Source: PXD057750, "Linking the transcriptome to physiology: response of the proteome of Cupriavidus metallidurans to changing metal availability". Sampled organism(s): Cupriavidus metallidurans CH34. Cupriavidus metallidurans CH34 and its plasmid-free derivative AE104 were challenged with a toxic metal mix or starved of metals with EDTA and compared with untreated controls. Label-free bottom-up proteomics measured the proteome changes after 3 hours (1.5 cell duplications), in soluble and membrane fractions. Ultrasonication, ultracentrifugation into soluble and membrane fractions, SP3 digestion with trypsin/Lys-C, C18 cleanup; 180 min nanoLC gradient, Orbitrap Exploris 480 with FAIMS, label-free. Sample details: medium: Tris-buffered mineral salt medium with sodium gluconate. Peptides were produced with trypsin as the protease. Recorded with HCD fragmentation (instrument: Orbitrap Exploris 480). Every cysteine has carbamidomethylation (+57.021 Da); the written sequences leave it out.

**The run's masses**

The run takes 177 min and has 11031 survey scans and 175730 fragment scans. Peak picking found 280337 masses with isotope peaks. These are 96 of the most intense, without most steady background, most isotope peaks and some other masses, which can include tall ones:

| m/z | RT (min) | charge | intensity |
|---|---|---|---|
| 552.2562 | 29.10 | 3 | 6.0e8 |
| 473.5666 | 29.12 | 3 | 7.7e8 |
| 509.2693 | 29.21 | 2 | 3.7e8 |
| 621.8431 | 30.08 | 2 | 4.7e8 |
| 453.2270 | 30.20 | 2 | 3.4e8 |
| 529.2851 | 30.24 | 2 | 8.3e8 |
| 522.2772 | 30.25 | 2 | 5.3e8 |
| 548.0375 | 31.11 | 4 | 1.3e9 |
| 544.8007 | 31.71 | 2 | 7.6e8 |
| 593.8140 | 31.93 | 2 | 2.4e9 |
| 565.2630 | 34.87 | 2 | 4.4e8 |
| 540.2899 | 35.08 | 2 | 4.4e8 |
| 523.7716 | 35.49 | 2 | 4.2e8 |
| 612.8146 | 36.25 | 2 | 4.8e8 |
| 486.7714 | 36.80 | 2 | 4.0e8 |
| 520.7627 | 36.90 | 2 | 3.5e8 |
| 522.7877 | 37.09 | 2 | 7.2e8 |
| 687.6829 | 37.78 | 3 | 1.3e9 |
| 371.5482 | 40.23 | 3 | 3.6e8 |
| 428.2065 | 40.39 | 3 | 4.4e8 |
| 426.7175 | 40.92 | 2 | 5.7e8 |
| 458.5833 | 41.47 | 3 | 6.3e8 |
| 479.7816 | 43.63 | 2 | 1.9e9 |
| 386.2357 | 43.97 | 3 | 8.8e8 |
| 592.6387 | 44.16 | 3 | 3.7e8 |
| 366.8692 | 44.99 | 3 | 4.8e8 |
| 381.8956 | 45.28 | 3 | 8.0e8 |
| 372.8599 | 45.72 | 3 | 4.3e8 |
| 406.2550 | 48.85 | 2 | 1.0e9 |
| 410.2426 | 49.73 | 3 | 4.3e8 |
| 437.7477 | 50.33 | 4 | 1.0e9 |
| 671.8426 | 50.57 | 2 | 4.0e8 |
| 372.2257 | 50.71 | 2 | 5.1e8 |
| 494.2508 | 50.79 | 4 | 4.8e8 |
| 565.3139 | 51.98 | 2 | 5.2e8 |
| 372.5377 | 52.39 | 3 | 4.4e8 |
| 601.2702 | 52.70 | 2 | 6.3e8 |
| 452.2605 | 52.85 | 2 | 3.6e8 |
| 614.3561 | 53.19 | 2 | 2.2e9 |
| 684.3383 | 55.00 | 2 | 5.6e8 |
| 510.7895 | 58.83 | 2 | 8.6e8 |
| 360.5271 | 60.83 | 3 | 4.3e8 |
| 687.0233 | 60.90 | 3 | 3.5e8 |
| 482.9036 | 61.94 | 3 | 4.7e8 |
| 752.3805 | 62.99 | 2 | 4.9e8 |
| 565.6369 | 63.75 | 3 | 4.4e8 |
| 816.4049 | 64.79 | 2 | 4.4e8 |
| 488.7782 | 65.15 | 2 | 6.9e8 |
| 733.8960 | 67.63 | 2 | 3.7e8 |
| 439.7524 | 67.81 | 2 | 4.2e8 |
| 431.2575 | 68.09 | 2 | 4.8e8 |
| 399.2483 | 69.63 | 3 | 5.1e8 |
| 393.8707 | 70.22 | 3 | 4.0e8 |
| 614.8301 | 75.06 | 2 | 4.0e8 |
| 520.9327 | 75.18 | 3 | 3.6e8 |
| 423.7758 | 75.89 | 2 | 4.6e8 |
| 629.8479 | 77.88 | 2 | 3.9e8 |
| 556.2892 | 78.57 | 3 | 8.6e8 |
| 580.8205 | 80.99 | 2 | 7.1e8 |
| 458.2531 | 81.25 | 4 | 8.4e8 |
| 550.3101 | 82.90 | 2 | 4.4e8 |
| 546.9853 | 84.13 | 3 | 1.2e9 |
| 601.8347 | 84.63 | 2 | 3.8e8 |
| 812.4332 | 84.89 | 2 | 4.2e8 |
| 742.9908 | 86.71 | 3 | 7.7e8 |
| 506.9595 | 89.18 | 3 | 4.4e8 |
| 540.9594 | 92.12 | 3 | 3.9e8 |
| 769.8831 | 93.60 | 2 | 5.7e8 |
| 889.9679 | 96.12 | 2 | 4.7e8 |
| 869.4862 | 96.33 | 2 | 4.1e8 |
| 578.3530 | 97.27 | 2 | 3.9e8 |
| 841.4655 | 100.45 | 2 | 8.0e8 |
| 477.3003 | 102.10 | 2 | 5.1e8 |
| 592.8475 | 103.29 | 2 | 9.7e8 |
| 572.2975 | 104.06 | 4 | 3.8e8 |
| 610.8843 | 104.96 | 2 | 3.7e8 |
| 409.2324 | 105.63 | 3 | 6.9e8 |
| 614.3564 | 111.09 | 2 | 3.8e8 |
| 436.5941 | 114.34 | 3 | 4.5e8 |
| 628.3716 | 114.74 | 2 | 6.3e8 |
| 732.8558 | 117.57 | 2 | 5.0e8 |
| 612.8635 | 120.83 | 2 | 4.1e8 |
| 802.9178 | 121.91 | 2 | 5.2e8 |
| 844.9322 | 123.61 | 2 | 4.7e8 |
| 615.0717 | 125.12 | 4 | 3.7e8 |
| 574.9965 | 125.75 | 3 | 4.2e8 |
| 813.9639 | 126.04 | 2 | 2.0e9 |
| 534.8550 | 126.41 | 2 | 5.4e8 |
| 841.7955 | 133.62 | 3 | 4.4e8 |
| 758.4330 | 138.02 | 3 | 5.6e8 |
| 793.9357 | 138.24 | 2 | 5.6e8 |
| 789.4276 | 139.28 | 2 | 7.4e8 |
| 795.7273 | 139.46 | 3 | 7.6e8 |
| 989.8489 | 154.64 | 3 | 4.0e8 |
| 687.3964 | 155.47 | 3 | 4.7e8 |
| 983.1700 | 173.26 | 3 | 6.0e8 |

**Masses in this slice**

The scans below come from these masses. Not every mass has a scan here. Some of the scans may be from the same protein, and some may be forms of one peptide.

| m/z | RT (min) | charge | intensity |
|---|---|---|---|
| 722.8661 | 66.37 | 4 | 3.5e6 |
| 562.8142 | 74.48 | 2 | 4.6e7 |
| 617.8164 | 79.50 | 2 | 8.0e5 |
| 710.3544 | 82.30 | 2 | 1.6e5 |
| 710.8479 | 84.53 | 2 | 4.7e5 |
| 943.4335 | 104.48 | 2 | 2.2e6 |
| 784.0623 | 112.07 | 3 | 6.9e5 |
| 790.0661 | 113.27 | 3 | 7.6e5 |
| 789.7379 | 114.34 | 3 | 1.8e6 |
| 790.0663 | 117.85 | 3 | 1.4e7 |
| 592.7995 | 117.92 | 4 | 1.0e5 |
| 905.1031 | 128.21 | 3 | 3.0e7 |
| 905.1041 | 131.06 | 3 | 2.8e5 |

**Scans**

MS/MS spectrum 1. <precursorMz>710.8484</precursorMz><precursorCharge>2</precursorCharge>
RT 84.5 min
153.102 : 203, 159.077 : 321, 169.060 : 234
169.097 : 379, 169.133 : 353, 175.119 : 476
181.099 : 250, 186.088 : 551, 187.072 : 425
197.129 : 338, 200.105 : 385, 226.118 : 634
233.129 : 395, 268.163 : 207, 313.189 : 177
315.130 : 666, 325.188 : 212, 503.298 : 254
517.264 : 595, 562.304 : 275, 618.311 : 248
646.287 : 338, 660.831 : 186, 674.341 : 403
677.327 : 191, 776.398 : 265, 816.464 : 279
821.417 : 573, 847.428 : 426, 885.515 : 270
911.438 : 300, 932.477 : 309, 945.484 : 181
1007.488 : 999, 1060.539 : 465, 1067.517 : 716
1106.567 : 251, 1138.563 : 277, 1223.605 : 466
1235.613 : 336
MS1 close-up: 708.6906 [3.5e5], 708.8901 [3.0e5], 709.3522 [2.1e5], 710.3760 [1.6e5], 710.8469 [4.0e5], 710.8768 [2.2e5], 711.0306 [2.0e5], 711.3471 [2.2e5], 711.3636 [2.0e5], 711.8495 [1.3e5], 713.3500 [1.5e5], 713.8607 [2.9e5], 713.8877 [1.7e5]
Likeliest peptide: unassigned

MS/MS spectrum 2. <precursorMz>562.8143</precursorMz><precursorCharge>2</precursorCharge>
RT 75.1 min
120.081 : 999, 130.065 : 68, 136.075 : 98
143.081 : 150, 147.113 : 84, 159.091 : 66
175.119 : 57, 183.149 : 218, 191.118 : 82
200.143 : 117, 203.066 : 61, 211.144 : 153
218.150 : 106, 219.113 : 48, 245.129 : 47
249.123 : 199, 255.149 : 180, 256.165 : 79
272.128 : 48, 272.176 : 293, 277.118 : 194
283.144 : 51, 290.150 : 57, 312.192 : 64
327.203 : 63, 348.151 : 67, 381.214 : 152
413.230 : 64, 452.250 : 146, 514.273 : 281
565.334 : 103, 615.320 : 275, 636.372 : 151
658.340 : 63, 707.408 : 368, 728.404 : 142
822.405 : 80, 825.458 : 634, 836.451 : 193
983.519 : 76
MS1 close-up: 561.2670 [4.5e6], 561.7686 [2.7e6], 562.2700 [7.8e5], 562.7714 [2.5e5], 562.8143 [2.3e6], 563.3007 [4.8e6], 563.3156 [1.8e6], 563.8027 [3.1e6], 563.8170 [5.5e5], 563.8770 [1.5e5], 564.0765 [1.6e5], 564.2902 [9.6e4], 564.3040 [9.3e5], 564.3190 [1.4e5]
Likeliest peptide: WLPLTPQNR
Posterior probability: 99%
Next best: none found
Source protein: Glutamate/aspartate transport protein (ABC superfamily, peri_bind) high affinity periplasmic solute-binding protein (gltI, Q1LEI1)
Fragment assignments:
m/z 159.091: immonium W
m/z 175.119: y1+
m/z 249.123: y4-NH3++
m/z 272.176: a2+
m/z 312.192: internal-PLT
m/z 413.230: y7++
m/z 514.273: y4+
m/z 615.320: y5+
m/z 728.404: y6+
m/z 825.458: y7+
Likely interfering peptide: AAFEAALAYAK (2+, m/z 563.30): b2+ 143.081, y1+ 147.113, y2+ 218.150, b3+ 290.150, y3+ 381.214, y4+ 452.250, y5+ 565.334, y6+ 636.372, y7+ 707.408, y8+ 836.451, y9+ 983.519

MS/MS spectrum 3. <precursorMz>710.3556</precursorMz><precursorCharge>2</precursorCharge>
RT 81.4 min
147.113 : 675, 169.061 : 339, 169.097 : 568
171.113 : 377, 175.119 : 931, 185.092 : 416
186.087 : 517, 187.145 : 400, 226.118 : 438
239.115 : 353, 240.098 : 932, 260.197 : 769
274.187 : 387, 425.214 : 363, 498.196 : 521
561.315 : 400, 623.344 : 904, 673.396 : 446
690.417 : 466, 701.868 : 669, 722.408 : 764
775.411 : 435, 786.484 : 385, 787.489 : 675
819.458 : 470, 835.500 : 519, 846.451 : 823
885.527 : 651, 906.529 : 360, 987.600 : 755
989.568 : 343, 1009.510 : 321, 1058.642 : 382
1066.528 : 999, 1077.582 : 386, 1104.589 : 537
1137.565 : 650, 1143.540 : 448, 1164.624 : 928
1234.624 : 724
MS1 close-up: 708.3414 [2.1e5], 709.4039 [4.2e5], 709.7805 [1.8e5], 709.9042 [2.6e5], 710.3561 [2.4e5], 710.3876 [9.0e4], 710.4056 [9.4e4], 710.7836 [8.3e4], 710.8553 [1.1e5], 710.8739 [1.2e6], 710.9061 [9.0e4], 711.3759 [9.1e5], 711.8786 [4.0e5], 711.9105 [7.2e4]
Likeliest peptide: GQPAGYAVDLCLR
Posterior probability: 99%
Next best: none found
Source protein: Glutamate/aspartate transport protein (ABC superfamily, peri_bind) high affinity periplasmic solute-binding protein (gltI, Q1LEI1)
Fragment assignments:
m/z 169.061: b2-NH3+
m/z 175.119: y1+
m/z 186.087: b2+
m/z 226.118: internal-PAG
m/z 561.315: y4+
m/z 775.411: y6+
m/z 846.451: y7+
m/z 1009.510: y8+
m/z 1066.528: y9+
m/z 1137.565: y10+
m/z 1234.624: y11+

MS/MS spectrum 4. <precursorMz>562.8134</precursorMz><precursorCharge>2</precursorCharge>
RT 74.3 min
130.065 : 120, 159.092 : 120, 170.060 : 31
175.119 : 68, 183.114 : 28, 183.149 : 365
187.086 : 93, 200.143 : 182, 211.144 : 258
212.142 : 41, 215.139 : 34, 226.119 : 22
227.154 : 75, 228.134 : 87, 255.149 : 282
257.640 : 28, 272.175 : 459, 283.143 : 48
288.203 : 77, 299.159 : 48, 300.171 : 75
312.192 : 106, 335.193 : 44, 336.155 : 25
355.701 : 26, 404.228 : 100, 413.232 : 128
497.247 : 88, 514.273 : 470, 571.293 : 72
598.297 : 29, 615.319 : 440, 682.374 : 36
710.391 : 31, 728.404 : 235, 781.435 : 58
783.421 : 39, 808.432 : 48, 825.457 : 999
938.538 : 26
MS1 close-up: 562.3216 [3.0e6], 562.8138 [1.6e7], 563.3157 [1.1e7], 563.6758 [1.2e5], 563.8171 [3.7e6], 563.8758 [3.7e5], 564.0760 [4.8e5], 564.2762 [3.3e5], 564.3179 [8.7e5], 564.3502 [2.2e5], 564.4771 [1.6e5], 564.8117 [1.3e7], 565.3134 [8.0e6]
Same precursor as scan 2. Shared peaks include that scan's y1+, y4+, y5+, y6+, y7+ and y7++.
Likeliest peptide: WLPLTPQNR
Posterior probability: 99%
Next best: none found
Source protein: Glutamate/aspartate transport protein (ABC superfamily, peri_bind) high affinity periplasmic solute-binding protein (gltI, Q1LEI1)
Fragment assignments:
m/z 159.092: immonium W
m/z 175.119: y1+
m/z 183.149: internal-LP-CO
m/z 211.144: internal-LP
m/z 215.139: internal-LT
m/z 226.119: internal-PQ
m/z 257.640: y4++
m/z 272.175: a2+
m/z 299.159: y5-H2O++
m/z 300.171: b2+
m/z 312.192: internal-PLT
m/z 355.701: y6-H2O++
m/z 404.228: y7-H2O++
m/z 413.232: y7++
m/z 497.247: y4-NH3+
m/z 514.273: y4+
m/z 598.297: y5-NH3+
m/z 615.319: y5+
m/z 710.391: y6-H2O+
m/z 728.404: y6+
m/z 808.432: y7-NH3+
m/z 825.457: y7+
m/z 938.538: y8+

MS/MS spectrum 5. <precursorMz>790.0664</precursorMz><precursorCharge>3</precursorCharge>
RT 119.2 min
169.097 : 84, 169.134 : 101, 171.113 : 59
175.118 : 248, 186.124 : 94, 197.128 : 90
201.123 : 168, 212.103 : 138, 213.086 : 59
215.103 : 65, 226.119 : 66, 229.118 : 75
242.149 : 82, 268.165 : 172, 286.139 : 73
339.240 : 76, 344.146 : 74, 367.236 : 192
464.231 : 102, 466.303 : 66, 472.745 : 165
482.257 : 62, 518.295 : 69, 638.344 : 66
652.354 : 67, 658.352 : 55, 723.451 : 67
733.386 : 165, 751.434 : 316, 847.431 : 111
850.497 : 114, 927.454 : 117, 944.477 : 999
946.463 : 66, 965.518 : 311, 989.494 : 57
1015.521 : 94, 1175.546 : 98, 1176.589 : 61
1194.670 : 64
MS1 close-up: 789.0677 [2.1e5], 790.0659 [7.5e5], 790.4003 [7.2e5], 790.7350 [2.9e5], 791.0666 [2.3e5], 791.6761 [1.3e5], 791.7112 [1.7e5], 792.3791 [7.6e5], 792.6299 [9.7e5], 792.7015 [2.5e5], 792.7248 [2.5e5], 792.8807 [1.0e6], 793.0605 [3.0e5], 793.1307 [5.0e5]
Likeliest peptide: VPAVVN[+0.9840]GLVDLDCAPNTNTLER
Posterior probability: 95%
Next best: none found
Source protein: Glutamate/aspartate transport protein (ABC superfamily, peri_bind) high affinity periplasmic solute-binding protein (gltI, Q1LEI1)
Fragment assignments:
m/z 169.097: internal-PA
m/z 169.134: a2+
m/z 171.113: internal-AV
m/z 175.118: y1+
m/z 197.128: b2+
m/z 201.123: internal-DL-CO
m/z 212.103: internal-PN
m/z 215.103: internal-VN[+0.9840]
m/z 229.118: internal-DL
m/z 268.165: b3+
m/z 286.139: internal-N[+0.9840]GL
m/z 339.240: a4+
m/z 344.146: internal-DLD
m/z 367.236: b4+
m/z 464.231: y8-NH3++
m/z 466.303: b5+
m/z 472.745: y8++
m/z 482.257: internal-PAVVN[+0.9840]
m/z 518.295: y4+
m/z 638.344: b7+
m/z 733.386: y6+
m/z 751.434: b8+
m/z 847.431: y7+
m/z 850.497: b9+
m/z 927.454: y8-NH3+
m/z 944.477: y8+
m/z 965.518: b10+
m/z 1015.521: y9+
m/z 1175.546: y10+

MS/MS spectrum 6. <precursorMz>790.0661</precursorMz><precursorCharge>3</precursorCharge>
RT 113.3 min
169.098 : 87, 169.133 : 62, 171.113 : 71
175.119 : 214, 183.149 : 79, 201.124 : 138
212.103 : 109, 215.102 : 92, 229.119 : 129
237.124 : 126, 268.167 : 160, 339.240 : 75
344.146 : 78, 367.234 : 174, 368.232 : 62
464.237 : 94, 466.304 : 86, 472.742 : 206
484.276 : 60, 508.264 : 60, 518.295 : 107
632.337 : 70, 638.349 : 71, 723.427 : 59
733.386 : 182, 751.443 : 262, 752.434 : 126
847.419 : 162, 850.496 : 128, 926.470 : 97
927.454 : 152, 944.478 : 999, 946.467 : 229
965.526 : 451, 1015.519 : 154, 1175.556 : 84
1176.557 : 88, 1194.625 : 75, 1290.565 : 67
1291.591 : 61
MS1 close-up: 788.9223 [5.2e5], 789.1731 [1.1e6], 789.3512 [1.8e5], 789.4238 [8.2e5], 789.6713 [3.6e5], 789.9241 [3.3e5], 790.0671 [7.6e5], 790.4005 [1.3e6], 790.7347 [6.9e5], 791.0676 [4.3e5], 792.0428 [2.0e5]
Same precursor as scan 5, but 6 min earlier. The peaks in common include that scan's y1+, y4+, y6+, y7+, y8+, y8++, y9+ and y10+.
Likeliest peptide: VPAVVN[+0.9840]GLVDLDCAPNTNTLER
Posterior probability: 95%
Next best: none found
Source protein: Glutamate/aspartate transport protein (ABC superfamily, peri_bind) high affinity periplasmic solute-binding protein (gltI, Q1LEI1)
Fragment assignments:
m/z 169.098: internal-PA
m/z 169.133: a2+
m/z 171.113: internal-AV
m/z 175.119: y1+
m/z 201.124: internal-DL-CO
m/z 212.103: internal-PN
m/z 215.102: internal-VN[+0.9840]
m/z 229.119: internal-DL
m/z 268.167: b3+
m/z 339.240: a4+
m/z 344.146: internal-DLD
m/z 367.234: b4+
m/z 464.237: y8-NH3++
m/z 466.304: b5+
m/z 472.742: y8++
m/z 508.264: y9++
m/z 518.295: y4+
m/z 632.337: y5+
m/z 638.349: b7+
m/z 733.386: y6+
m/z 751.443: b8+
m/z 847.419: y7+
m/z 850.496: b9+
m/z 926.470: y8-H2O+
m/z 927.454: y8-NH3+
m/z 944.478: y8+
m/z 965.526: b10+
m/z 1015.519: y9+
m/z 1175.556: y10+
m/z 1176.557: y10+ isotope
m/z 1290.565: y11+

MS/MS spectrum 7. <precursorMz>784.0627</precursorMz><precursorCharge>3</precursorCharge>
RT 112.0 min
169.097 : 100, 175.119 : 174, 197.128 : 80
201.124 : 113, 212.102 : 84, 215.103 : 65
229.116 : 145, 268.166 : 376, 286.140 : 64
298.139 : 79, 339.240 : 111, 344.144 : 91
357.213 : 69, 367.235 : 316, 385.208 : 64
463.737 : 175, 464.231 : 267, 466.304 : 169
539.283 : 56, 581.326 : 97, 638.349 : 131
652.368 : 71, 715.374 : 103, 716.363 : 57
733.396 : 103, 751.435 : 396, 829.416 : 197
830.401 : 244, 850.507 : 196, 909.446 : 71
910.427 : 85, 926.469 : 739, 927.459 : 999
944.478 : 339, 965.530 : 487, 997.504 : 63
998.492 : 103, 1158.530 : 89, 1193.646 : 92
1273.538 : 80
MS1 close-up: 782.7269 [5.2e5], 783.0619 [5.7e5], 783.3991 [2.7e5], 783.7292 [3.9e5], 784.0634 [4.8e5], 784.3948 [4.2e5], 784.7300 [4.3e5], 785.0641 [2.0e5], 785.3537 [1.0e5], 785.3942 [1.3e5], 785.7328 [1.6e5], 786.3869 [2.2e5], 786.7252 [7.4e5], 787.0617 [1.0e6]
Likeliest peptide: VPAVVNGLVDLDCAPN[-17.0265]TNTLER
Posterior probability: 40%
Next best: VPAVVNGLVDLDCAPNTN[-17.0265]TLER (prob. 30%)
Source protein: Glutamate/aspartate transport protein (ABC superfamily, peri_bind) high affinity periplasmic solute-binding protein (gltI, Q1LEI1), if the peptide is right
Fragment assignments (best match):
m/z 169.097: internal-PA
m/z 175.119: y1+
m/z 197.128: b2+
m/z 215.103: internal-VD
m/z 268.166: b3+
m/z 339.240: a4+
m/z 344.144: internal-DLD
m/z 367.235: b4+
m/z 385.208: internal-GLVD
m/z 464.231: y8++
m/z 466.304: b5+
m/z 715.374: y6-H2O+
m/z 716.363: y6-NH3+
m/z 830.401: y7+
m/z 909.446: y8-H2O+
m/z 910.427: y8-NH3+
m/z 927.459: y8+
m/z 998.492: y9+
m/z 1158.530: y10+
m/z 1273.538: y11+

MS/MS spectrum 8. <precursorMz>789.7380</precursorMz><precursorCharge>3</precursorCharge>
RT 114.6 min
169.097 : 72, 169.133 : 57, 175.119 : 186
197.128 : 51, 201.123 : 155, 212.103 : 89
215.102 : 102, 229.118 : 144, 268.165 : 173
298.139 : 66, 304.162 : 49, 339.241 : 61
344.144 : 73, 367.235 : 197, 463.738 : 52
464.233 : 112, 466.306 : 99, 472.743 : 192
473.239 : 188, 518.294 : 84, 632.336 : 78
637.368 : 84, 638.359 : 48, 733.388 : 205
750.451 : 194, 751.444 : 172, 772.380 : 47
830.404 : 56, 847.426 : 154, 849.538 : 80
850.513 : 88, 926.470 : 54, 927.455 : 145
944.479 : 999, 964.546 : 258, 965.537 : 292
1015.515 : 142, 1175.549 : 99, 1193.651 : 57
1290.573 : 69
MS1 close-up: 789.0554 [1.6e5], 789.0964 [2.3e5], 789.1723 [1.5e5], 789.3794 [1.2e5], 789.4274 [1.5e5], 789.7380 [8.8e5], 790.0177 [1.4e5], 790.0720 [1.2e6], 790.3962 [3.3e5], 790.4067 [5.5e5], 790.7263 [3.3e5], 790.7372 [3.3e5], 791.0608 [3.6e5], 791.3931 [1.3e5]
Compared with scan 6, this peptide measures about 0.98 Da lighter. Shared peaks include that scan's y5+, y6+, y7+, y8+, y8++, y9+, y10+ and y11+. Moved by the same mass: scan 6's b7+ to 637.368, b8+ to 750.451, b10+ to 964.546.
Likeliest peptide: VPAVVNGLVDLDCAPNTNTLER
Posterior probability: 99%
Next best: none found
Source protein: Glutamate/aspartate transport protein (ABC superfamily, peri_bind) high affinity periplasmic solute-binding protein (gltI, Q1LEI1)
Fragment assignments:
m/z 169.097: internal-PA
m/z 169.133: a2+
m/z 175.119: y1+
m/z 197.128: b2+
m/z 201.123: internal-DL-CO
m/z 212.103: internal-PN
m/z 215.102: internal-VD
m/z 229.118: internal-DL
m/z 268.165: b3+
m/z 304.162: y2+
m/z 339.241: a4+
m/z 344.144: internal-DLD
m/z 367.235: b4+
m/z 463.738: y8-H2O++
m/z 464.233: y8-NH3++
m/z 466.306: b5+
m/z 472.743: y8++
m/z 518.294: y4+
m/z 632.336: y5+
m/z 637.368: b7+
m/z 733.388: y6+
m/z 750.451: b8+
m/z 830.404: y7-NH3+
m/z 847.426: y7+
m/z 926.470: y8-H2O+
m/z 927.455: y8-NH3+
m/z 944.479: y8+
m/z 964.546: b10+
m/z 1015.515: y9+
m/z 1175.549: y10+
m/z 1290.573: y11+

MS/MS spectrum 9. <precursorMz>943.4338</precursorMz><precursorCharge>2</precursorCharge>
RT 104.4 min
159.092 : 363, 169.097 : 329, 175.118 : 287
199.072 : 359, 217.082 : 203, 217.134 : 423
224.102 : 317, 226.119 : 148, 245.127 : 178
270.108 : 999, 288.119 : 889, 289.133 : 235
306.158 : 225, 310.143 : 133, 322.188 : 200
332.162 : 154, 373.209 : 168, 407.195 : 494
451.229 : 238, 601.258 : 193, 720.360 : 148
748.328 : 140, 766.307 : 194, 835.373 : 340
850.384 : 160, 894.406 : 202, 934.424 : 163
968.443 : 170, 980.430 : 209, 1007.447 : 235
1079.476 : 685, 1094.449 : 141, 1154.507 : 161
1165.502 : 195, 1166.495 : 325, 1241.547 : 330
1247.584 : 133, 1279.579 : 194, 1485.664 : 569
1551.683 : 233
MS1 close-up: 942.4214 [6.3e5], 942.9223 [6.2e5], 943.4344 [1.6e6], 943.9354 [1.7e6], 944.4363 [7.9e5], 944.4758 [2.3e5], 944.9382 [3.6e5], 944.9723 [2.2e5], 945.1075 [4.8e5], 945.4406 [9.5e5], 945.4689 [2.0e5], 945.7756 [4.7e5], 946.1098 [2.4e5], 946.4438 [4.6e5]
Likeliest peptide: ESALPFSFGDDKGQPAGY
Posterior probability: 99%
Next best: none found
Source protein: Glutamate/aspartate transport protein (ABC superfamily, peri_bind) high affinity periplasmic solute-binding protein (gltI, Q1LEI1)
Fragment assignments:
m/z 169.097: internal-PA
m/z 199.072: b2-H2O+
m/z 217.082: b2+
m/z 217.134: internal-PF-CO
m/z 226.119: internal-QP
m/z 245.127: internal-PF
m/z 270.108: b3-H2O+
m/z 288.119: b3+
m/z 310.143: y3+
m/z 332.162: internal-PFS
m/z 407.195: y4+
m/z 720.360: y7+
m/z 934.424: p-H2O++
m/z 1007.447: y10+
m/z 1154.507: y11+
m/z 1166.495: b11+
m/z 1241.547: y12+
m/z 1485.664: y14+

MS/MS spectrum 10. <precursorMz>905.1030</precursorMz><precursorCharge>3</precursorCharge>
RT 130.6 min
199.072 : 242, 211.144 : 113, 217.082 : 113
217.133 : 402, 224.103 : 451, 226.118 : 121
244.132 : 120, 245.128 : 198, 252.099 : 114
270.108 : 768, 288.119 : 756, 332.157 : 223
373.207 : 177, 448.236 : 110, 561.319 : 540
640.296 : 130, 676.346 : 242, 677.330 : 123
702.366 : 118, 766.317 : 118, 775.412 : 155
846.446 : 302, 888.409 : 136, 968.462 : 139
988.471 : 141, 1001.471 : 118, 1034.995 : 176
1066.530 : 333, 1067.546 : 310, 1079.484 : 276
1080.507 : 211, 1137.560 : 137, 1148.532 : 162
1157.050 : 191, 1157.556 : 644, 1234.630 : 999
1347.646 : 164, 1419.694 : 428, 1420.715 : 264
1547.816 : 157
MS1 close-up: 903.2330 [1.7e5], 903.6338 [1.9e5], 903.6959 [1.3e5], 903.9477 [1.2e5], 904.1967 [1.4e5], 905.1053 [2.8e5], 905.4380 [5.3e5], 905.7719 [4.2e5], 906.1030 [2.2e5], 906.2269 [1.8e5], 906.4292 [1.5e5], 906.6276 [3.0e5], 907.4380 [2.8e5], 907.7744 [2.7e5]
Compared with scan 9, this peptide measures about 827.43 Da heavier. The peaks in common include that scan's b2+ and b3+. Moved by the same mass: scan 9's y3+ to 1137.560 (y10+ here), y4+ to 1234.630 (y11+ here), y7+ to 1547.816 (y14+ here).
Likeliest peptide: ESALPFSFGDDKGQPAGYAVDLCLR
Posterior probability: 99%
Next best: none found
Source protein: Glutamate/aspartate transport protein (ABC superfamily, peri_bind) high affinity periplasmic solute-binding protein (gltI, Q1LEI1)
Fragment assignments:
m/z 199.072: b2-H2O+
m/z 211.144: internal-LP
m/z 217.082: b2+
m/z 217.133: internal-PF-CO
m/z 226.118: internal-QP
m/z 245.128: internal-PF
m/z 270.108: b3-H2O+
m/z 288.119: b3+
m/z 448.236: y3+
m/z 561.319: y4+
m/z 676.346: y5+
m/z 775.412: y6+
m/z 846.446: y7+
m/z 1034.995: y19++
m/z 1066.530: y9+
m/z 1137.560: y10+
m/z 1148.532: y21-NH3++
m/z 1157.050: y21++
m/z 1234.630: y11+
m/z 1419.694: y13+
m/z 1547.816: y14+

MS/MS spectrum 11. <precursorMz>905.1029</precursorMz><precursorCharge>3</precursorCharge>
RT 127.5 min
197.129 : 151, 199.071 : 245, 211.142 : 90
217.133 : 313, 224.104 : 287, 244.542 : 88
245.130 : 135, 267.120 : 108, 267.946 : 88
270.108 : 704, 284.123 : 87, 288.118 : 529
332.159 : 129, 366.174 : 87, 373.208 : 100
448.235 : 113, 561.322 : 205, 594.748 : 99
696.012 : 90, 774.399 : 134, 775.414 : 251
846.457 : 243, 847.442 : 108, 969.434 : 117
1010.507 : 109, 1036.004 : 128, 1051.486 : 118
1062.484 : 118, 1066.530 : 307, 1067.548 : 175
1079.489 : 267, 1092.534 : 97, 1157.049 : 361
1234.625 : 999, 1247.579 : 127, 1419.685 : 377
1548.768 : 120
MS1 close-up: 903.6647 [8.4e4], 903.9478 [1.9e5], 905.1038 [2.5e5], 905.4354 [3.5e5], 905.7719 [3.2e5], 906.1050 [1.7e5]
The same precursor as scan 10, but 3 min earlier. Recurring here: scan 10's y3+, y4+, y6+, y7+, y9+, y11+, y13+ and y21++.
Likeliest peptide: ESALPFSFGDDKGQPAGYAVDLCLR
Posterior probability: 90%
Next best: none found
Source protein: Glutamate/aspartate transport protein (ABC superfamily, peri_bind) high affinity periplasmic solute-binding protein (gltI, Q1LEI1)
Fragment assignments:
m/z 199.071: b2-H2O+
m/z 211.142: internal-LP
m/z 217.133: internal-PF-CO
m/z 245.130: internal-PF
m/z 270.108: b3-H2O+
m/z 288.118: b3+
m/z 332.159: internal-PFS
m/z 448.235: y3+
m/z 561.322: y4+
m/z 774.399: y14++
m/z 775.414: y6+
m/z 846.457: y7+
m/z 1051.486: b10+
m/z 1066.530: y9+
m/z 1157.049: y21++
m/z 1234.625: y11+
m/z 1419.685: y13+

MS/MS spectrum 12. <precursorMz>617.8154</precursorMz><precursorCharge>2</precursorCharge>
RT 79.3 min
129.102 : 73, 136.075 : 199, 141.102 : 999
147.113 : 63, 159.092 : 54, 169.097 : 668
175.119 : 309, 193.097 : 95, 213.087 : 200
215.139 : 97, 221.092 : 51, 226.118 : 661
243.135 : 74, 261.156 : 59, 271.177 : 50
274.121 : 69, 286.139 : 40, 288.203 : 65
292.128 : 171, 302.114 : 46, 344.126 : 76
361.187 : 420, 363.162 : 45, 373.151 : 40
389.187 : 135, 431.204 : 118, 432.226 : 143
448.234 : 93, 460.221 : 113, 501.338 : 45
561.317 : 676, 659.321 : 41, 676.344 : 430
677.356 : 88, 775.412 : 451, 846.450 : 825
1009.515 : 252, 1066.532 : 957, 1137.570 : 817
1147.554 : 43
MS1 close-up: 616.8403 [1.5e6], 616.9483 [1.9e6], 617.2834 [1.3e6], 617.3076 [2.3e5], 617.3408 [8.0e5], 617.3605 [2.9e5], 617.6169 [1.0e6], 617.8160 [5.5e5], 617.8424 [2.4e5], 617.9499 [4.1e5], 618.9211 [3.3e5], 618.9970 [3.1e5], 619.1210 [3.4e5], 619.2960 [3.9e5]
Against scan 3, the neutral mass is about 185.08 Da lighter. The peaks in common include that scan's y1+, y4+, y6+, y7+, y8+, y9+ and y10+.
Likeliest peptide: PAGYAVDLCLR
Posterior probability: 99%
Next best: none found
Source protein: Glutamate/aspartate transport protein (ABC superfamily, peri_bind) high affinity periplasmic solute-binding protein (gltI, Q1LEI1)
Fragment assignments:
m/z 136.075: immonium Y
m/z 141.102: a2+
m/z 169.097: b2+
m/z 175.119: y1+
m/z 193.097: internal-GY-CO
m/z 221.092: internal-GY
m/z 226.118: b3+
m/z 271.177: y2-NH3+
m/z 274.121: internal-LC
m/z 286.139: internal-AVD
m/z 288.203: y2+
m/z 292.128: internal-AGY
m/z 431.204: y3-NH3+
m/z 432.226: a5+
m/z 448.234: y3+
m/z 460.221: b5+
m/z 561.317: y4+
m/z 659.321: y5-NH3+
m/z 676.344: y5+
m/z 775.412: y6+
m/z 846.450: y7+
m/z 1009.515: y8+
m/z 1066.532: y9+
m/z 1137.570: y10+

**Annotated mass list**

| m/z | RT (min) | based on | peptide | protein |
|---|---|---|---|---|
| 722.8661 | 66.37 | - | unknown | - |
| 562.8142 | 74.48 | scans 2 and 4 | WLPLTPQNR | gltI |
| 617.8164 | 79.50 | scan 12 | PAGYAVDLCLR | gltI |
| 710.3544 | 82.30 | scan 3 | GQPAGYAVDLCLR | gltI |
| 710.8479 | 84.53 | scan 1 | unknown | - |
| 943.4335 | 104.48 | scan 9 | ESALPFSFGDDKGQPAGY | gltI |
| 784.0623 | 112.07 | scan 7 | VPAVVNGLVDLDCAPN[-17.0265]TNTLER (only a guess) | gltI, if the peptide is right |
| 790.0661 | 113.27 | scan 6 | VPAVVN[+0.9840]GLVDLDCAPNTNTLER | gltI |
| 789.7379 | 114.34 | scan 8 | VPAVVNGLVDLDCAPNTNTLER | gltI |
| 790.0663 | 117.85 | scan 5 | VPAVVN[+0.9840]GLVDLDCAPNTNTLER | gltI |
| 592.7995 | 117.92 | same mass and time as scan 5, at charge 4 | VPAVVN[+0.9840]GLVDLDCAPNTNTLER | gltI |
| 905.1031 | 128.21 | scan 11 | ESALPFSFGDDKGQPAGYAVDLCLR | gltI |
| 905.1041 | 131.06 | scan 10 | ESALPFSFGDDKGQPAGYAVDLCLR | gltI |

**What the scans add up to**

- Scans 2, 3, 4, 5, 6, 8, 9, 10, 11 and 12: 6 peptides of Glutamate/aspartate transport protein (ABC superfamily, peri_bind) high affinity periplasmic solute-binding protein (gltI, Q1LEI1). These scans cover residues 52-76 and 94-124 of its 304 residues. Scan 7 may belong here too.